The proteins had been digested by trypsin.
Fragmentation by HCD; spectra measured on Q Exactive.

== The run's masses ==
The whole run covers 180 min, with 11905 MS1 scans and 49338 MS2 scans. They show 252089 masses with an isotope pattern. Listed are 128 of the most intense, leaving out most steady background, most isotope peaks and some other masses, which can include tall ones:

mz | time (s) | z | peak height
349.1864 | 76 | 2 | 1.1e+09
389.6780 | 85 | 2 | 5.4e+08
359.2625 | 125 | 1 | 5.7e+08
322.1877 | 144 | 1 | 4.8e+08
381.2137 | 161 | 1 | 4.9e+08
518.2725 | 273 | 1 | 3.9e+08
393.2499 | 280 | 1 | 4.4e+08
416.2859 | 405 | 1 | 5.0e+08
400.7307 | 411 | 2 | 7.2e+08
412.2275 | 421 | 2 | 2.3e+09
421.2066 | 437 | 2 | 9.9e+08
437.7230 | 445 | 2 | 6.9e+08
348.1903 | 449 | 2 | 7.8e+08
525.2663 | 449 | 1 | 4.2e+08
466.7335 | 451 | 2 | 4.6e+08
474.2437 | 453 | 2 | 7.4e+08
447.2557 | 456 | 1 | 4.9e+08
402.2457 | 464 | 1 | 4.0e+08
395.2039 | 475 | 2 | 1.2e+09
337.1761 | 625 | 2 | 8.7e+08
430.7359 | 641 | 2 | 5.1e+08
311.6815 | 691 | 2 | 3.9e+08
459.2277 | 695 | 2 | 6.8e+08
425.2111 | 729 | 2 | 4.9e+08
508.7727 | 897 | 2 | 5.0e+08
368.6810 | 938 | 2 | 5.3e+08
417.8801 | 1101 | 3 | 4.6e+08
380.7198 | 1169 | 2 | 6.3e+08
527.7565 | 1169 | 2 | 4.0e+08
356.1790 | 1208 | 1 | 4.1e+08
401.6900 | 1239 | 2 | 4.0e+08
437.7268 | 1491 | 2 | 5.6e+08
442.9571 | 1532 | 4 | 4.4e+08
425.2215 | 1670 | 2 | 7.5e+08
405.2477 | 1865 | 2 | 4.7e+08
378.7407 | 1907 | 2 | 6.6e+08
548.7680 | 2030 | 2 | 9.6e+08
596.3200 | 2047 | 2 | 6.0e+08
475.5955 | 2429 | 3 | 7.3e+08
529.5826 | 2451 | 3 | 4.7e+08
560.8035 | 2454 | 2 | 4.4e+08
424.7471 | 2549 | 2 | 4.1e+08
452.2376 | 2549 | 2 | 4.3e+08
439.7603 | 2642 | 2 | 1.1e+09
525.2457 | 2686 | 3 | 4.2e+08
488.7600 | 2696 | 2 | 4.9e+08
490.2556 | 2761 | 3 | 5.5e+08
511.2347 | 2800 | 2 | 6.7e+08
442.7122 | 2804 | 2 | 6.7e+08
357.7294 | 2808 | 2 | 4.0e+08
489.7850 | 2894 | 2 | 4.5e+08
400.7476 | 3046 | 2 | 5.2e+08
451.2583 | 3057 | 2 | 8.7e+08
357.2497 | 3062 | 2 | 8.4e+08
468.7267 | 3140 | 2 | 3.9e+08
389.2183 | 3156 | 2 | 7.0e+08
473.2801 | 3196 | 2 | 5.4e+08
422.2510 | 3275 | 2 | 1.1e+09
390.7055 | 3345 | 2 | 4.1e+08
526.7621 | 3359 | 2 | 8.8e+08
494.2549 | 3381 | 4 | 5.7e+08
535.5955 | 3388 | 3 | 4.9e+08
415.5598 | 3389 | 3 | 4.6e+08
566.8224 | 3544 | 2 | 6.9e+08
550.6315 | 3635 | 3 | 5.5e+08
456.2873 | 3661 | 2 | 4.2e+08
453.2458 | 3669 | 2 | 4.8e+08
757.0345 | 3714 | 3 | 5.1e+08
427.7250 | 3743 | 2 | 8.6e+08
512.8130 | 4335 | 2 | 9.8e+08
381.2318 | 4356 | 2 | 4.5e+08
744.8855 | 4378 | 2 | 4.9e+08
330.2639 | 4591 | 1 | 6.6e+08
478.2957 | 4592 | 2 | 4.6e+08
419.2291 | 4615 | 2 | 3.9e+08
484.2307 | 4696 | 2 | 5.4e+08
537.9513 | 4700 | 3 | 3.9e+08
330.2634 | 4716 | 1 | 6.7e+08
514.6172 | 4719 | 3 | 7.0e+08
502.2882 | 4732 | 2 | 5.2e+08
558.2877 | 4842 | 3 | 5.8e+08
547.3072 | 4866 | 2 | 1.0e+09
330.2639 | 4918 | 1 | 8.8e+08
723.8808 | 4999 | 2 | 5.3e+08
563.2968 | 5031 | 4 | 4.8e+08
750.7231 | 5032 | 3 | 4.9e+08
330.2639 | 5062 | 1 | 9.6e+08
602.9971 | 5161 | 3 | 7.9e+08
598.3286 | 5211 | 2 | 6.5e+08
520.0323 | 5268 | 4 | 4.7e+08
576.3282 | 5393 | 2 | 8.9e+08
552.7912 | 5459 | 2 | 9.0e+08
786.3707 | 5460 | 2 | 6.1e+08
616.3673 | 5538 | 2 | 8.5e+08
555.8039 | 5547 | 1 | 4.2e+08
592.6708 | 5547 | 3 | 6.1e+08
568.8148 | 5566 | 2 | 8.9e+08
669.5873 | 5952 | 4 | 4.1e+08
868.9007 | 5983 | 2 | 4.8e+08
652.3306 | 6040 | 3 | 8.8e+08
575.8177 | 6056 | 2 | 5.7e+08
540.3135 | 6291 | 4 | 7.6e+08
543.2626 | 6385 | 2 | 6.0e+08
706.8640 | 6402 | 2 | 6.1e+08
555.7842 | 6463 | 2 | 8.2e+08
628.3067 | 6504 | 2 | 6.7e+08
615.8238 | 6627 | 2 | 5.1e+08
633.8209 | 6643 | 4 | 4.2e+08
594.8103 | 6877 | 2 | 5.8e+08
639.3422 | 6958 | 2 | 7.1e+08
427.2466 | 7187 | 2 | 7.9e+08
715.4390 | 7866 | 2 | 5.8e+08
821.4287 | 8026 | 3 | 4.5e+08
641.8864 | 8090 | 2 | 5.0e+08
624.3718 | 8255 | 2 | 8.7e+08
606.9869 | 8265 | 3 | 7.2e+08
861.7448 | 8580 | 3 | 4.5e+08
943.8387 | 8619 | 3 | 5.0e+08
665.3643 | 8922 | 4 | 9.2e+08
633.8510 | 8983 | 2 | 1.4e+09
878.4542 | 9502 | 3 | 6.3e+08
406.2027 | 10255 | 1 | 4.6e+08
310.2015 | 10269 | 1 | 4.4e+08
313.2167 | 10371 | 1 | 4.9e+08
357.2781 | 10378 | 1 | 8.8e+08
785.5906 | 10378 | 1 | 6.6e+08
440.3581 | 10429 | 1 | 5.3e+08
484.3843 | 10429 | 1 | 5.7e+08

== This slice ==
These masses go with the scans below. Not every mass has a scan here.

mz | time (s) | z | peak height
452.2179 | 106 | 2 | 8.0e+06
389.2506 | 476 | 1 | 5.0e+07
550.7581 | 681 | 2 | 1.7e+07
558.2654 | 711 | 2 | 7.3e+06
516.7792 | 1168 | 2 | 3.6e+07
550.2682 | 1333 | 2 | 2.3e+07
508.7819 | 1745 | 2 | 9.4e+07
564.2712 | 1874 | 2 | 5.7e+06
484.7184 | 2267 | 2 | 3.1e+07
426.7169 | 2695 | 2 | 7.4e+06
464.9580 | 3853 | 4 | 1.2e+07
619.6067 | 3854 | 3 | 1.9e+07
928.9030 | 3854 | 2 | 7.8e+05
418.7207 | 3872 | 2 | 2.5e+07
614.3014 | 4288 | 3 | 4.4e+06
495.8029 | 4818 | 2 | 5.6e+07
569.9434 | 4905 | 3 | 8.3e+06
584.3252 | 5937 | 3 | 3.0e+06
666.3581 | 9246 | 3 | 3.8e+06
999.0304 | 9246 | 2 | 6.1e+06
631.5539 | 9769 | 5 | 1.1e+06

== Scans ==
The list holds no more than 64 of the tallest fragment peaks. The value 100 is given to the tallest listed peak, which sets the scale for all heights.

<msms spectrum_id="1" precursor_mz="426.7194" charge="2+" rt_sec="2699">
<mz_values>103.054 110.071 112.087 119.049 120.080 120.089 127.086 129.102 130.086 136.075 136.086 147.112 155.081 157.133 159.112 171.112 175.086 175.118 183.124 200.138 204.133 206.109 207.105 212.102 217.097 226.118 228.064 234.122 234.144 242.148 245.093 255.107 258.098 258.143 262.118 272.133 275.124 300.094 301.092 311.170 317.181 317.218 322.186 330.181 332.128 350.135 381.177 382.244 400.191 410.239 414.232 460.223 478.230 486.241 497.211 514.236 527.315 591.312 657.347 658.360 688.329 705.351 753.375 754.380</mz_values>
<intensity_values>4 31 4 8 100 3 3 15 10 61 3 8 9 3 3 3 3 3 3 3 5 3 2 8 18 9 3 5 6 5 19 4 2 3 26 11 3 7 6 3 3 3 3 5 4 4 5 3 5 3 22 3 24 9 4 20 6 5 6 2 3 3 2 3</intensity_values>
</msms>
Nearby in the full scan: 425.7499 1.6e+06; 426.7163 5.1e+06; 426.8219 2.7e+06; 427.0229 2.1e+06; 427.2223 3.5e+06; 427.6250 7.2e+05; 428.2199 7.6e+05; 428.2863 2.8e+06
Candidate sequences:
1) FNLPM(ox)SK (0.99)
Peak labels: 120.080 = Imm-F, 129.102 = y1-H2O, 130.086 = y1-NH3, 147.112 = y1, 234.122 = a2, 234.144 = y2, 245.093 = b2-NH3, 262.118 = b2, 317.181 = y3-CH4SO, 381.177 = y3, 414.232 = y4-CH4SO, 460.223 = y4-H2O, 478.230 = y4, 527.315 = y5-CH4SO, 591.312 = y5, 688.329 = y6-NH3, 705.351 = y6

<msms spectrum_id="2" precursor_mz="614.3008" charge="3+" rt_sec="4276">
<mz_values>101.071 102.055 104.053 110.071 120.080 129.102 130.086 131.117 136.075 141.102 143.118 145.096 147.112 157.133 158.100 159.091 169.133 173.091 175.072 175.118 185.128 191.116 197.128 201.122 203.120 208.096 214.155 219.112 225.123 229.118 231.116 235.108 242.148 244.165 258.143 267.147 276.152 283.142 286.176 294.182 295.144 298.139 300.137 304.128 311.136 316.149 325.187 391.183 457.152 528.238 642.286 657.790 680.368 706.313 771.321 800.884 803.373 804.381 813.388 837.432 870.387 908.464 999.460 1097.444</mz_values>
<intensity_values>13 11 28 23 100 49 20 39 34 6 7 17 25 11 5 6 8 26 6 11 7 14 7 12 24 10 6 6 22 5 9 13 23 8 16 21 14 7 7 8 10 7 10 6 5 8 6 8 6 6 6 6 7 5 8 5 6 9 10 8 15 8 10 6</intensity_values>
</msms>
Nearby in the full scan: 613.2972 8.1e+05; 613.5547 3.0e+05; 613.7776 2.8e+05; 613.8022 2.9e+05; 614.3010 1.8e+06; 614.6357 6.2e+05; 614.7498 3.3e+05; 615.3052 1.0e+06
Candidate sequences:
1) LQTALSDLEVENHDEK (0.99)
Peak labels: 101.071 = Imm-Q, 102.055 = Imm-E, 110.071 = Imm-H, 129.102 = y1-H2O, 130.086 = y1-NH3, 147.112 = y1, 214.155 = a2, 225.123 = b2-NH3, 242.148 = b2, 258.143 = y2-H2O, 276.152 = y2, 286.176 = TAL internal, 298.139 = LSD-H2O internal, 316.149 = LSD internal, 325.187 = b3-H2O, 391.183 = y3, 528.238 = y4, 642.286 = y5, 657.790 = y11^2, 771.321 = y6, 870.387 = y7

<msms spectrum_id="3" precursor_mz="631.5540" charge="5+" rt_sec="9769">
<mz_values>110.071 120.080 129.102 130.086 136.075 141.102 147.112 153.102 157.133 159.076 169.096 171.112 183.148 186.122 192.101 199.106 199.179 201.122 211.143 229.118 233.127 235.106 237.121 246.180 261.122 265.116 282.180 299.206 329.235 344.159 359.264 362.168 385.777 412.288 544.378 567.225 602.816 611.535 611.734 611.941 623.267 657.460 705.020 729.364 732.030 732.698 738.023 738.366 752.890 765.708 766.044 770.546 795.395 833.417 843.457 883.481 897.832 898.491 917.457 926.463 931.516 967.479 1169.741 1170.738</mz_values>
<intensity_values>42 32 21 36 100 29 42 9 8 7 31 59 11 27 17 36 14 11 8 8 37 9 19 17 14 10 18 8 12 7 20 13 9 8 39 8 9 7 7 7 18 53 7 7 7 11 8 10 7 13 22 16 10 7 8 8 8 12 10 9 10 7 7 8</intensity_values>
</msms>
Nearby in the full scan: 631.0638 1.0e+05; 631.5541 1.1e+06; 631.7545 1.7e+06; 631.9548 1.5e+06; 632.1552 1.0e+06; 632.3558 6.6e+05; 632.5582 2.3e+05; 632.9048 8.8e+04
Candidate sequences: not identified

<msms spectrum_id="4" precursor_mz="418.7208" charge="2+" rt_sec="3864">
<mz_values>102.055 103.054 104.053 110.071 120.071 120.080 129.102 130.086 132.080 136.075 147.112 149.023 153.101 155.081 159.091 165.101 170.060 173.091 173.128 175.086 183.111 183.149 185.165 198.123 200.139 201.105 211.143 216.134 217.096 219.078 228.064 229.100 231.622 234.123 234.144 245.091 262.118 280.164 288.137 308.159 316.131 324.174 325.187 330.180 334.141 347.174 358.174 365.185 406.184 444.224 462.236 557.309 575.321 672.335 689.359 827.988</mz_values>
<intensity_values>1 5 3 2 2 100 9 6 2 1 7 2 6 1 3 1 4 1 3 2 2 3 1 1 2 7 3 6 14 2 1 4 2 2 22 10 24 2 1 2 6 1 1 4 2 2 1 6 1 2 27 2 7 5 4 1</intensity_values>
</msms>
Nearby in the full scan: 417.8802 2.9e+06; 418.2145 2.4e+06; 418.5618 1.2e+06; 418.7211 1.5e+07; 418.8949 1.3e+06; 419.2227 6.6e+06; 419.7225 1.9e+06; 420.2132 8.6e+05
Relative to scan 1, this peptide measures about 16.00 Da lighter. Shared peaks include scan 1's b2, y1 and y2. Shifted by that mass: that scan's y3 to 365.185, y4 to 462.236, y5 to 575.321, y6 to 689.359.
Candidate sequences:
1) FNLPMSK (0.99)
Peak labels: 104.053 = Imm-M, 120.080 = Imm-F, 129.102 = y1-H2O, 130.086 = y1-NH3, 147.112 = y1, 183.149 = LP-CO internal, 201.105 = PM-CO internal, 211.143 = LP internal, 216.134 = y2-H2O, 219.078 = MS internal, 229.100 = PM internal, 231.622 = y4^2, 234.123 = a2, 234.144 = y2, 245.091 = b2-NH3, 262.118 = b2, 316.131 = PMS internal, 325.187 = NLP internal, 347.174 = y3-H2O, 358.174 = b3-NH3, 365.185 = y3, 444.224 = y4-H2O, 462.236 = y4, 557.309 = y5-H2O, 575.321 = y5, 672.335 = y6-NH3, 689.359 = y6

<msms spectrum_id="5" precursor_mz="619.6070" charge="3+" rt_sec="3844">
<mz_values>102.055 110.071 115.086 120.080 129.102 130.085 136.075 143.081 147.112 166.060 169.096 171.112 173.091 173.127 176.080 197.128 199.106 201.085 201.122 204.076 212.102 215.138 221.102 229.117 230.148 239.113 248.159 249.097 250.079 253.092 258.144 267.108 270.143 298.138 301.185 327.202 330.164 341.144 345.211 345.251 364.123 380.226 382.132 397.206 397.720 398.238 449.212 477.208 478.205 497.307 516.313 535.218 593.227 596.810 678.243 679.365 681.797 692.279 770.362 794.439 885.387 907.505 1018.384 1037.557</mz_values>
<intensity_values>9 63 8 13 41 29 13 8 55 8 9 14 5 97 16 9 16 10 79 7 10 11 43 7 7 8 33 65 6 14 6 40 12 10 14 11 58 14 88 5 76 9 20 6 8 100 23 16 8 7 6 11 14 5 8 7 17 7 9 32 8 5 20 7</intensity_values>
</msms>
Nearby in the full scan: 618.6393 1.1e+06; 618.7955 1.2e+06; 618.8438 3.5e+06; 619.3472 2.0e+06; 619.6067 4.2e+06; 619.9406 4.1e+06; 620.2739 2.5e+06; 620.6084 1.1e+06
Candidate sequences:
1) EHDLPNEHDYFDPTK (0.99)
Peak labels: 102.055 = a1, 110.071 = Imm-H, 120.080 = Imm-F, 129.102 = y1-H2O, 130.085 = y1-NH3, 136.075 = Imm-Y, 147.112 = y1, 171.112 = PT-CO internal, 199.106 = PT internal, 201.122 = DL-CO internal, 212.102 = PN internal, 229.117 = DL internal, 230.148 = y2-H2O, 239.113 = a2, 248.159 = y2, 249.097 = b2-H2O, 253.092 = HD internal, 267.108 = b2, 327.202 = y3-H2O, 341.144 = PNE internal, 345.211 = y3, 364.123 = b3-H2O, 382.132 = b3, 477.208 = b4-H2O, 535.218 = b9-H2O^2, 593.227 = PNEHD internal, 681.797 = y11^2, 770.362 = y6, 885.387 = y7

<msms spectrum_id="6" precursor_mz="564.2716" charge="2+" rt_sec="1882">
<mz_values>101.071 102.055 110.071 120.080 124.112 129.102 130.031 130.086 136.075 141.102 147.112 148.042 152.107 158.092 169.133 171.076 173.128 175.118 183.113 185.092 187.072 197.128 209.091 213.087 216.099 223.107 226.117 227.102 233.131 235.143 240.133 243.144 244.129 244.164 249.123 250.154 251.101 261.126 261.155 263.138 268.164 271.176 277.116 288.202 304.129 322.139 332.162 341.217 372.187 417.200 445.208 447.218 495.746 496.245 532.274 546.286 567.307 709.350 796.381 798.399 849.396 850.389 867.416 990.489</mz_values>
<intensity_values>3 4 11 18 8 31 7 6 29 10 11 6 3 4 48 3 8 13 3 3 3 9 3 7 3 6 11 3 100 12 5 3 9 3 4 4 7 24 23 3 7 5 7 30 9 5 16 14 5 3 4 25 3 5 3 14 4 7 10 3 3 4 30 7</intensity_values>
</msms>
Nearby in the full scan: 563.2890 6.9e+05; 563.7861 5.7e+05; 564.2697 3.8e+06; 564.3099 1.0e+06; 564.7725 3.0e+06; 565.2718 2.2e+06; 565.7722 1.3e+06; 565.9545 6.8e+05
Candidate sequences:
1) M(ox)IASYVGENK (0.99)
Peak labels: 102.055 = Imm-E, 129.102 = y1-H2O, 130.086 = y1-NH3, 136.075 = Imm-Y, 147.112 = y1, 187.072 = GE internal, 197.128 = b2-CH4SO, 223.107 = SY-CO internal, 233.131 = a2, 235.143 = YV-CO internal, 243.144 = y2-H2O, 244.129 = y2-NH3, 251.101 = SY internal, 261.126 = b2, 261.155 = y2, 263.138 = YV internal, 268.164 = b3-CH4SO, 304.129 = ASY-H2O internal, 322.139 = ASY internal, 332.162 = b3, 372.187 = y3-H2O, 447.218 = y4, 532.274 = parent-CH4SO^2, 546.286 = y5, 709.350 = y6, 796.381 = y7, 850.389 = y8-NH3, 867.416 = y8

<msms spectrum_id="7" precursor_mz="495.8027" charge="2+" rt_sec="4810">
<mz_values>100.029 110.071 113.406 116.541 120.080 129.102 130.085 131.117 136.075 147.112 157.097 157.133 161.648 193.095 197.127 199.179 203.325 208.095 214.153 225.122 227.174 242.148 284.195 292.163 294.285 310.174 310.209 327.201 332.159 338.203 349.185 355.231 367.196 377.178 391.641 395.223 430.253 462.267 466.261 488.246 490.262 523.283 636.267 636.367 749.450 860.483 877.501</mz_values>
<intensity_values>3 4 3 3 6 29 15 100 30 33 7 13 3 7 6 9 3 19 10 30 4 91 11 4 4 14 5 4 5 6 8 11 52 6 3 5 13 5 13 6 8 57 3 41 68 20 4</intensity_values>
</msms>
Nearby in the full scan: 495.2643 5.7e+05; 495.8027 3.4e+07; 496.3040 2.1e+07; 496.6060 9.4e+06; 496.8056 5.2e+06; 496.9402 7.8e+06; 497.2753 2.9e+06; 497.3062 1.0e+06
Candidate sequences:
1) LQLIGVGYK (0.99)
Peak labels: 129.102 = y1-H2O, 130.085 = y1-NH3, 136.075 = Imm-Y, 147.112 = y1, 157.097 = GV internal, 199.179 = LI-CO internal, 214.153 = a2, 225.122 = b2-NH3, 227.174 = LI internal, 242.148 = b2, 284.195 = LIG internal, 292.163 = y2-H2O, 310.174 = y2, 327.201 = IGVG internal, 338.203 = b3-NH3, 349.185 = y3-H2O, 355.231 = b3, 367.196 = y3, 377.178 = GVGY internal, 466.261 = y4, 523.283 = y5, 636.367 = y6, 749.450 = y7, 860.483 = y8-NH3, 877.501 = y8

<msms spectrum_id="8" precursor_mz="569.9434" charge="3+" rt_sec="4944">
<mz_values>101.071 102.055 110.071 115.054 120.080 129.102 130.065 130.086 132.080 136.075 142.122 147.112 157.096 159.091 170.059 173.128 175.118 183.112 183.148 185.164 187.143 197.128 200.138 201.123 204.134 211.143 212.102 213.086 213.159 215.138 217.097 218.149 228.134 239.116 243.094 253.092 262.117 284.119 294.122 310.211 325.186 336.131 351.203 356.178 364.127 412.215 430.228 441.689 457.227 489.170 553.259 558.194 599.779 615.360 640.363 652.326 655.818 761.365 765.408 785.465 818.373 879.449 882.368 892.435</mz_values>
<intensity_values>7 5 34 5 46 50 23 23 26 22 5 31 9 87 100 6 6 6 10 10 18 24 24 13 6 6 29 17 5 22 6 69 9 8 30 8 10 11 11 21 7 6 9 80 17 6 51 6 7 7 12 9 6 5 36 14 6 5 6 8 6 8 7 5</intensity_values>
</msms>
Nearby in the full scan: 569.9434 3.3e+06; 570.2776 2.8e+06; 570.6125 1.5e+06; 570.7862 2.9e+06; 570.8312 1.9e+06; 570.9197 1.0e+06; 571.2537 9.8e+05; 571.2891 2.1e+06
Candidate sequences:
1) WPNISAM(ox)HDPLPDAK (0.99)
Peak labels: 110.071 = Imm-H, 129.102 = y1-H2O, 130.086 = y1-NH3, 147.112 = y1, 159.091 = Imm-W, 200.138 = y2-H2O, 201.123 = y2-NH3, 218.149 = y2, 325.186 = PNI internal, 412.215 = y4-H2O, 430.228 = y4, 640.363 = y6, 655.818 = y12^2, 761.365 = y14^2, 892.435 = y8

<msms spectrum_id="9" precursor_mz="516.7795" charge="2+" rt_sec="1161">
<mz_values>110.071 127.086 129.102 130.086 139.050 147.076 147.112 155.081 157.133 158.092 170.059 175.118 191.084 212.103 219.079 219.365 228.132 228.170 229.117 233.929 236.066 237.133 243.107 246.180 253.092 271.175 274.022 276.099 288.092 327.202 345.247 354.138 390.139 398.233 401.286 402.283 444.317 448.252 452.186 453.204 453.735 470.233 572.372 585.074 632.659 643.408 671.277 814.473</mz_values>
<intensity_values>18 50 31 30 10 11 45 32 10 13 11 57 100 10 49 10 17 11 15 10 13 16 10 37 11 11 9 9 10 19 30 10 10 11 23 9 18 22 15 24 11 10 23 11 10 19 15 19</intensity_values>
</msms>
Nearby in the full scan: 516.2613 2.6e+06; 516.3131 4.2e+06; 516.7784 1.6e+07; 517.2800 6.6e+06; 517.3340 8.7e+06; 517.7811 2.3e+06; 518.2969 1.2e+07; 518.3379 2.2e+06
Candidate sequences:
1) M(ox)AGNAGAVVVK (0.99)
Peak labels: 129.102 = y1-H2O, 130.086 = y1-NH3, 147.112 = y1, 155.081 = b2-CH4SO, 191.084 = a2, 212.103 = b3-CH4SO, 219.079 = b2, 228.132 = GAV internal, 228.170 = y2-H2O, 243.107 = AGN internal, 246.180 = y2, 276.099 = b3, 327.202 = GAVV internal, 345.247 = y3, 390.139 = b4, 444.317 = y4, 572.372 = y6, 643.408 = y7, 671.277 = b8-NH3, 814.473 = y9

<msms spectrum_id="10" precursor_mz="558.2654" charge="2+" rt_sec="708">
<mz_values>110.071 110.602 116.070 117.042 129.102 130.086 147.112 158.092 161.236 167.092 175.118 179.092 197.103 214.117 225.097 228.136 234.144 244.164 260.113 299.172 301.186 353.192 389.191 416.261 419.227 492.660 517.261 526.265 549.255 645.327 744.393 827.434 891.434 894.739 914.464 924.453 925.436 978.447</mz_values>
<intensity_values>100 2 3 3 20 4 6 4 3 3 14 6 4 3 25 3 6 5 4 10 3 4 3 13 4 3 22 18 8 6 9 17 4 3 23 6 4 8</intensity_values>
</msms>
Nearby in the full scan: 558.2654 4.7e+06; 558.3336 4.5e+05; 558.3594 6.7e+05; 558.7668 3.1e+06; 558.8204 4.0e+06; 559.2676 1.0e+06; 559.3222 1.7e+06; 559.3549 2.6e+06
Candidate sequences:
1) HSM(ox)VNDQLR (0.99)
Peak labels: 110.071 = Imm-H, 158.092 = y1-NH3, 175.118 = y1, 197.103 = a2, 214.117 = VN internal, 225.097 = b2, 416.261 = y3, 526.265 = parent-CH4SO^2, 549.255 = parent-H2O^2, 645.327 = y5, 744.393 = y6, 827.434 = y7-CH4SO, 891.434 = y7, 914.464 = y8-CH4SO

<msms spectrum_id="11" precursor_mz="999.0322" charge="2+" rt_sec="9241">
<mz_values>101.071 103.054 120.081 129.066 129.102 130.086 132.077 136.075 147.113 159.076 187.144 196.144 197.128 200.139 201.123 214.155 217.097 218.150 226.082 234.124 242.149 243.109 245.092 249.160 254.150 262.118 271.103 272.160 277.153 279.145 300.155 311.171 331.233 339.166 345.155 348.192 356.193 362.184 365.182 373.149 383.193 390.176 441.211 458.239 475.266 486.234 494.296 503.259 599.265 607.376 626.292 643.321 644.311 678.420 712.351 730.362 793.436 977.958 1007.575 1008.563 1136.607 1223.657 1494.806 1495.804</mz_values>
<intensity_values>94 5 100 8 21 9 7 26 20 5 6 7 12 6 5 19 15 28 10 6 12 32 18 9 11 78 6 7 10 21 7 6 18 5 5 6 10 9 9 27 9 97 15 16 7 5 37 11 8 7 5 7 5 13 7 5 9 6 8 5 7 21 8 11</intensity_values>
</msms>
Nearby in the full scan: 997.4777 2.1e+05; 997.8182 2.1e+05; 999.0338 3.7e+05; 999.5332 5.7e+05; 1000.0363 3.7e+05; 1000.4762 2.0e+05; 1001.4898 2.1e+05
Candidate sequences:
1) FNQIGTLSETLDAIYLAK (0.99)
Peak labels: 101.071 = Imm-Q, 120.081 = Imm-F, 129.102 = y1-H2O, 130.086 = y1-NH3, 136.075 = Imm-Y, 147.113 = y1, 159.076 = GT internal, 200.139 = y2-H2O, 201.123 = y2-NH3, 214.155 = QI-CO internal, 218.150 = y2, 234.124 = a2, 242.149 = QI internal, 243.109 = NQ internal, 245.092 = b2-NH3, 249.160 = IY-CO internal, 254.150 = IGT-H2O internal, 262.118 = b2, 272.160 = IGT internal, 277.153 = IY internal, 300.155 = LDA internal, 331.233 = y3, 348.192 = AIY internal, 356.193 = NQI internal, 362.184 = a3, 373.149 = b3-NH3, 390.176 = b3, 475.266 = a4, 486.234 = b4-NH3, 494.296 = y4, 503.259 = b4, 607.376 = y5, 643.321 = b6-H2O, 678.420 = y6, 1007.575 = y9, 1223.657 = y11, 1494.806 = y14, 1495.804 = y14 isotope

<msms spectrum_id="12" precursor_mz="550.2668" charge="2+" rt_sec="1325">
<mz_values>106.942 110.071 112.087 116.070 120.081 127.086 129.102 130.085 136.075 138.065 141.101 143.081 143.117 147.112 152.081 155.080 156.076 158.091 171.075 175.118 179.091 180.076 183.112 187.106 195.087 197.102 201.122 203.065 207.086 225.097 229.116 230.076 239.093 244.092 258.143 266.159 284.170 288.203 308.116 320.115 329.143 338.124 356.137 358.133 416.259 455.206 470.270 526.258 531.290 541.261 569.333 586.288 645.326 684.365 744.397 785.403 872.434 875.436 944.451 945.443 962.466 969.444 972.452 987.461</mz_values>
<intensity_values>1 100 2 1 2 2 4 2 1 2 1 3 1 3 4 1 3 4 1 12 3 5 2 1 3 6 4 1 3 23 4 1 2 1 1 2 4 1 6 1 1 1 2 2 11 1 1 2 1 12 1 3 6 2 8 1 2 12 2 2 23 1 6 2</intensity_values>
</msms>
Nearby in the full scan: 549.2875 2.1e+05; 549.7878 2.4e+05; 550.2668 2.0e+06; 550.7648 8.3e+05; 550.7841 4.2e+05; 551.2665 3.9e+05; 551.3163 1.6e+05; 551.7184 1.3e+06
Relative to scan 10, this peptide measures about 16.00 Da lighter. The peaks in common include scan 10's b2, y1, y3, y5 and y6. Shifted by that mass: scan 10's y7 to 875.436.
Candidate sequences:
1) HSMVNDQLR (0.99)
Peak labels: 110.071 = Imm-H, 112.087 = Imm-R-NH3, 158.091 = y1-NH3, 175.118 = y1, 197.102 = a2, 207.086 = b2-H2O, 225.097 = b2, 230.076 = ND internal, 244.092 = DQ internal, 288.203 = y2, 329.143 = VND internal, 338.124 = b3-H2O, 356.137 = b3, 358.133 = NDQ internal, 416.259 = y3, 455.206 = b4, 531.290 = y4, 541.261 = parent-H2O^2, 645.326 = y5, 744.397 = y6, 875.436 = y7, 944.451 = y8-H2O, 945.443 = y8-NH3, 962.466 = y8

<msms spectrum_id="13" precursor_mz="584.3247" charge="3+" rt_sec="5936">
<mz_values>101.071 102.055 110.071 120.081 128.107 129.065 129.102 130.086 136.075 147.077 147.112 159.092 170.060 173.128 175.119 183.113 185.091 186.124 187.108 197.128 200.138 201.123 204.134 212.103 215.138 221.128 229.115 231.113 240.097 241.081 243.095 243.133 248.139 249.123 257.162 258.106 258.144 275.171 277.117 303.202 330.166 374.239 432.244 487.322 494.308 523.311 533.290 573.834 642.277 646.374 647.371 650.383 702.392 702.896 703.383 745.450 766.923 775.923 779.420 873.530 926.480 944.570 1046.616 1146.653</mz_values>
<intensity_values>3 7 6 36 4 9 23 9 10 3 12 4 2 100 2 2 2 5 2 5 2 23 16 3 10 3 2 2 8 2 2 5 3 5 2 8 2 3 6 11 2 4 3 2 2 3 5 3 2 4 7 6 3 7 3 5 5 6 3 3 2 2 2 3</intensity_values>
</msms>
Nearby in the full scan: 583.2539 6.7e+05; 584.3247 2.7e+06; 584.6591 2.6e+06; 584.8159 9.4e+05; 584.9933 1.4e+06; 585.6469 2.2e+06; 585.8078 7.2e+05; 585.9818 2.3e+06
Candidate sequences:
1) SLEQFTTAKVLTEVGK (0.99)
Peak labels: 101.071 = Imm-Q, 102.055 = Imm-E, 120.081 = Imm-F, 129.102 = y1-H2O, 130.086 = y1-NH3, 147.112 = y1, 173.128 = a2, 183.113 = b2-H2O, 186.124 = y2-H2O, 187.108 = y2-NH3, 197.128 = LT-H2O internal, 200.138 = AK internal, 201.123 = b2, 204.134 = y2, 215.138 = LT internal, 221.128 = FT-CO internal, 229.115 = EV internal, 231.113 = FT-H2O internal, 240.097 = EQ-H2O internal, 243.133 = LE internal, 249.123 = FT internal, 258.106 = EQ internal, 258.144 = y5-H2O^2, 303.202 = y3, 330.166 = b3, 432.244 = y4, 523.311 = y10^2, 533.290 = y5, 573.834 = y11^2, 646.374 = y6, 647.371 = y12^2, 702.392 = y13-H2O^2, 702.896 = y13-NH3^2, 745.450 = y7, 766.923 = y14-H2O^2, 775.923 = y14^2, 873.530 = y8, 944.570 = y9, 1146.653 = y11

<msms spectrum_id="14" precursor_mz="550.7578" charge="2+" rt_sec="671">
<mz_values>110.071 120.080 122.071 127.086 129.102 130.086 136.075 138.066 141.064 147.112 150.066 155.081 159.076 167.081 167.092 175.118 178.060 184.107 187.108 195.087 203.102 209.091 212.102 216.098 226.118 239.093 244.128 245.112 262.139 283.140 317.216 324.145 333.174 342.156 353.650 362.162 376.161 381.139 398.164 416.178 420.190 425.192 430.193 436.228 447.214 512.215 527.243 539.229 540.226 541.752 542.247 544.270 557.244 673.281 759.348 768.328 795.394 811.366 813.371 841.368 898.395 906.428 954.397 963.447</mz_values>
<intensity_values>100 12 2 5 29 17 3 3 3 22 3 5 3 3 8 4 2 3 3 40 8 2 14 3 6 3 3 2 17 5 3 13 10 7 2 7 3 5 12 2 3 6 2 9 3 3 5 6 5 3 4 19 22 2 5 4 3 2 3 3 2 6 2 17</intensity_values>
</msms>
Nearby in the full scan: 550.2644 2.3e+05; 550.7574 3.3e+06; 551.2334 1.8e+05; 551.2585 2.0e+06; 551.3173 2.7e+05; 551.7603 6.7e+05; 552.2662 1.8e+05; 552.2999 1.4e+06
Candidate sequences:
1) HGFTNPNADK (0.99)
Peak labels: 110.071 = Imm-H, 120.080 = Imm-F, 129.102 = y1-H2O, 130.086 = y1-NH3, 147.112 = y1, 167.092 = a2, 184.107 = NP-CO internal, 195.087 = b2, 212.102 = NP internal, 216.098 = TN internal, 244.128 = y2-H2O, 245.112 = y2-NH3, 262.139 = y2, 283.140 = PNA internal, 324.145 = b3-H2O, 333.174 = y3, 342.156 = b3, 376.161 = b7-NH3^2, 398.164 = PNAD internal, 420.190 = b8^2, 425.192 = b4-H2O, 430.193 = y4-NH3, 447.214 = y4, 527.243 = y5-NH3, 539.229 = b5-H2O, 540.226 = b5-NH3, 541.752 = parent-H2O^2, 542.247 = parent-NH3^2, 544.270 = y5, 557.244 = b5, 759.348 = y7, 768.328 = b7, 906.428 = y8, 954.397 = b9, 963.447 = y9

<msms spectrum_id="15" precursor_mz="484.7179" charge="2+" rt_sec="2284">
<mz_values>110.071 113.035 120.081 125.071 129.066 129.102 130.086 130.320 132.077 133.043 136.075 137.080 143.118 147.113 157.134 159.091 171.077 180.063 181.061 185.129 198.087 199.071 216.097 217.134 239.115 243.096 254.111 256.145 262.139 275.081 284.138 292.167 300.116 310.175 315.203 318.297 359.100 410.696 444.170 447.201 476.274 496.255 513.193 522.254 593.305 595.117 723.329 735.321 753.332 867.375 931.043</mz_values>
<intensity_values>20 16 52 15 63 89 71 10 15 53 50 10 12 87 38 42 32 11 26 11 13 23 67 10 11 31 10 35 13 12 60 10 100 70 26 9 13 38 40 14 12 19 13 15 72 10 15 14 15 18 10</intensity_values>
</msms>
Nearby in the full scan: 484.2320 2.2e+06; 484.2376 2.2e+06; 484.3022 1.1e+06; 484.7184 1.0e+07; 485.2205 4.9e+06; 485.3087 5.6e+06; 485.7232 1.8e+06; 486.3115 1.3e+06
Candidate sequences: unknown

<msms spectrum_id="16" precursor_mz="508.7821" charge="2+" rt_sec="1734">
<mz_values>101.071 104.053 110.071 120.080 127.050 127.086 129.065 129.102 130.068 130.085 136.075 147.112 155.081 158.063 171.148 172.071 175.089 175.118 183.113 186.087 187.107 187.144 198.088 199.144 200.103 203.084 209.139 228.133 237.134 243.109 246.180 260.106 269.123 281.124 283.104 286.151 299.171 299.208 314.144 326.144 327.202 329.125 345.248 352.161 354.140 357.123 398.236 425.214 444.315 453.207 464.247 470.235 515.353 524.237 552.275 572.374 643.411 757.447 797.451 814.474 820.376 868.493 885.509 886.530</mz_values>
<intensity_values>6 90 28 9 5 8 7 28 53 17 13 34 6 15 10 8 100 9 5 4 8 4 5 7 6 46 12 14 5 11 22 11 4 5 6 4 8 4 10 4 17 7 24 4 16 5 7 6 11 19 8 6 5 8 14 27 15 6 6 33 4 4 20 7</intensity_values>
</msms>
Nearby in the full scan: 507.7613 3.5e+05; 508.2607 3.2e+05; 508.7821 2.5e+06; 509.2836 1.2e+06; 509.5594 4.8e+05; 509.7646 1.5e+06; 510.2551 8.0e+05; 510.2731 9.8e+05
Relative to scan 9, this peptide measures about 15.99 Da lighter. Shared peaks include scan 9's y1, y2, y3, y4, y6, y7 and y9. Moved by the same mass: that scan's b2 to 203.084, b3 to 260.106.
Candidate sequences:
1) MAGNAGAVVVK (0.99)
Peak labels: 101.071 = AG-CO internal, 104.053 = Imm-M, 129.065 = AG internal, 129.102 = y1-H2O, 130.085 = y1-NH3, 147.112 = y1, 171.148 = VV-CO internal, 172.071 = GN internal, 175.089 = a2, 186.087 = NA internal, 199.144 = VV internal, 200.103 = AGA internal, 203.084 = b2, 228.133 = GAV internal, 243.109 = AGN internal, 246.180 = y2, 260.106 = b3, 299.171 = AGAV internal, 314.144 = AGNA internal, 327.202 = GAVV internal, 345.248 = y3, 357.123 = b4-NH3, 444.315 = y4, 515.353 = y5, 572.374 = y6, 643.411 = y7, 757.447 = y8, 797.451 = y9-NH3, 814.474 = y9, 885.509 = y10

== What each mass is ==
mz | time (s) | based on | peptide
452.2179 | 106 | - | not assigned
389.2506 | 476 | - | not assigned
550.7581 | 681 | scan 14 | HGFTNPNADK
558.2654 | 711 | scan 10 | HSM(ox)VNDQLR
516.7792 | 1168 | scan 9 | M(ox)AGNAGAVVVK
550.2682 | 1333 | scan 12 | HSMVNDQLR
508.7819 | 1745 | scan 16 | MAGNAGAVVVK
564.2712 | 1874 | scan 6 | M(ox)IASYVGENK
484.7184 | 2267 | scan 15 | not assigned
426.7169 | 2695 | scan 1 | FNLPM(ox)SK
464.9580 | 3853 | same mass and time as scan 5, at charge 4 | EHDLPNEHDYFDPTK
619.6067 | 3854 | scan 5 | EHDLPNEHDYFDPTK
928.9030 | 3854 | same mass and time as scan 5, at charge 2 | EHDLPNEHDYFDPTK
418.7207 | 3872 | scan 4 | FNLPMSK
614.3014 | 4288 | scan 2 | LQTALSDLEVENHDEK
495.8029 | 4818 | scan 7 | LQLIGVGYK
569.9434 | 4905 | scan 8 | WPNISAM(ox)HDPLPDAK
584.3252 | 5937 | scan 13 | SLEQFTTAKVLTEVGK
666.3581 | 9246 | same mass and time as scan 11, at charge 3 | FNQIGTLSETLDAIYLAK
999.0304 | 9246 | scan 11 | FNQIGTLSETLDAIYLAK
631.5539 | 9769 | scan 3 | not assigned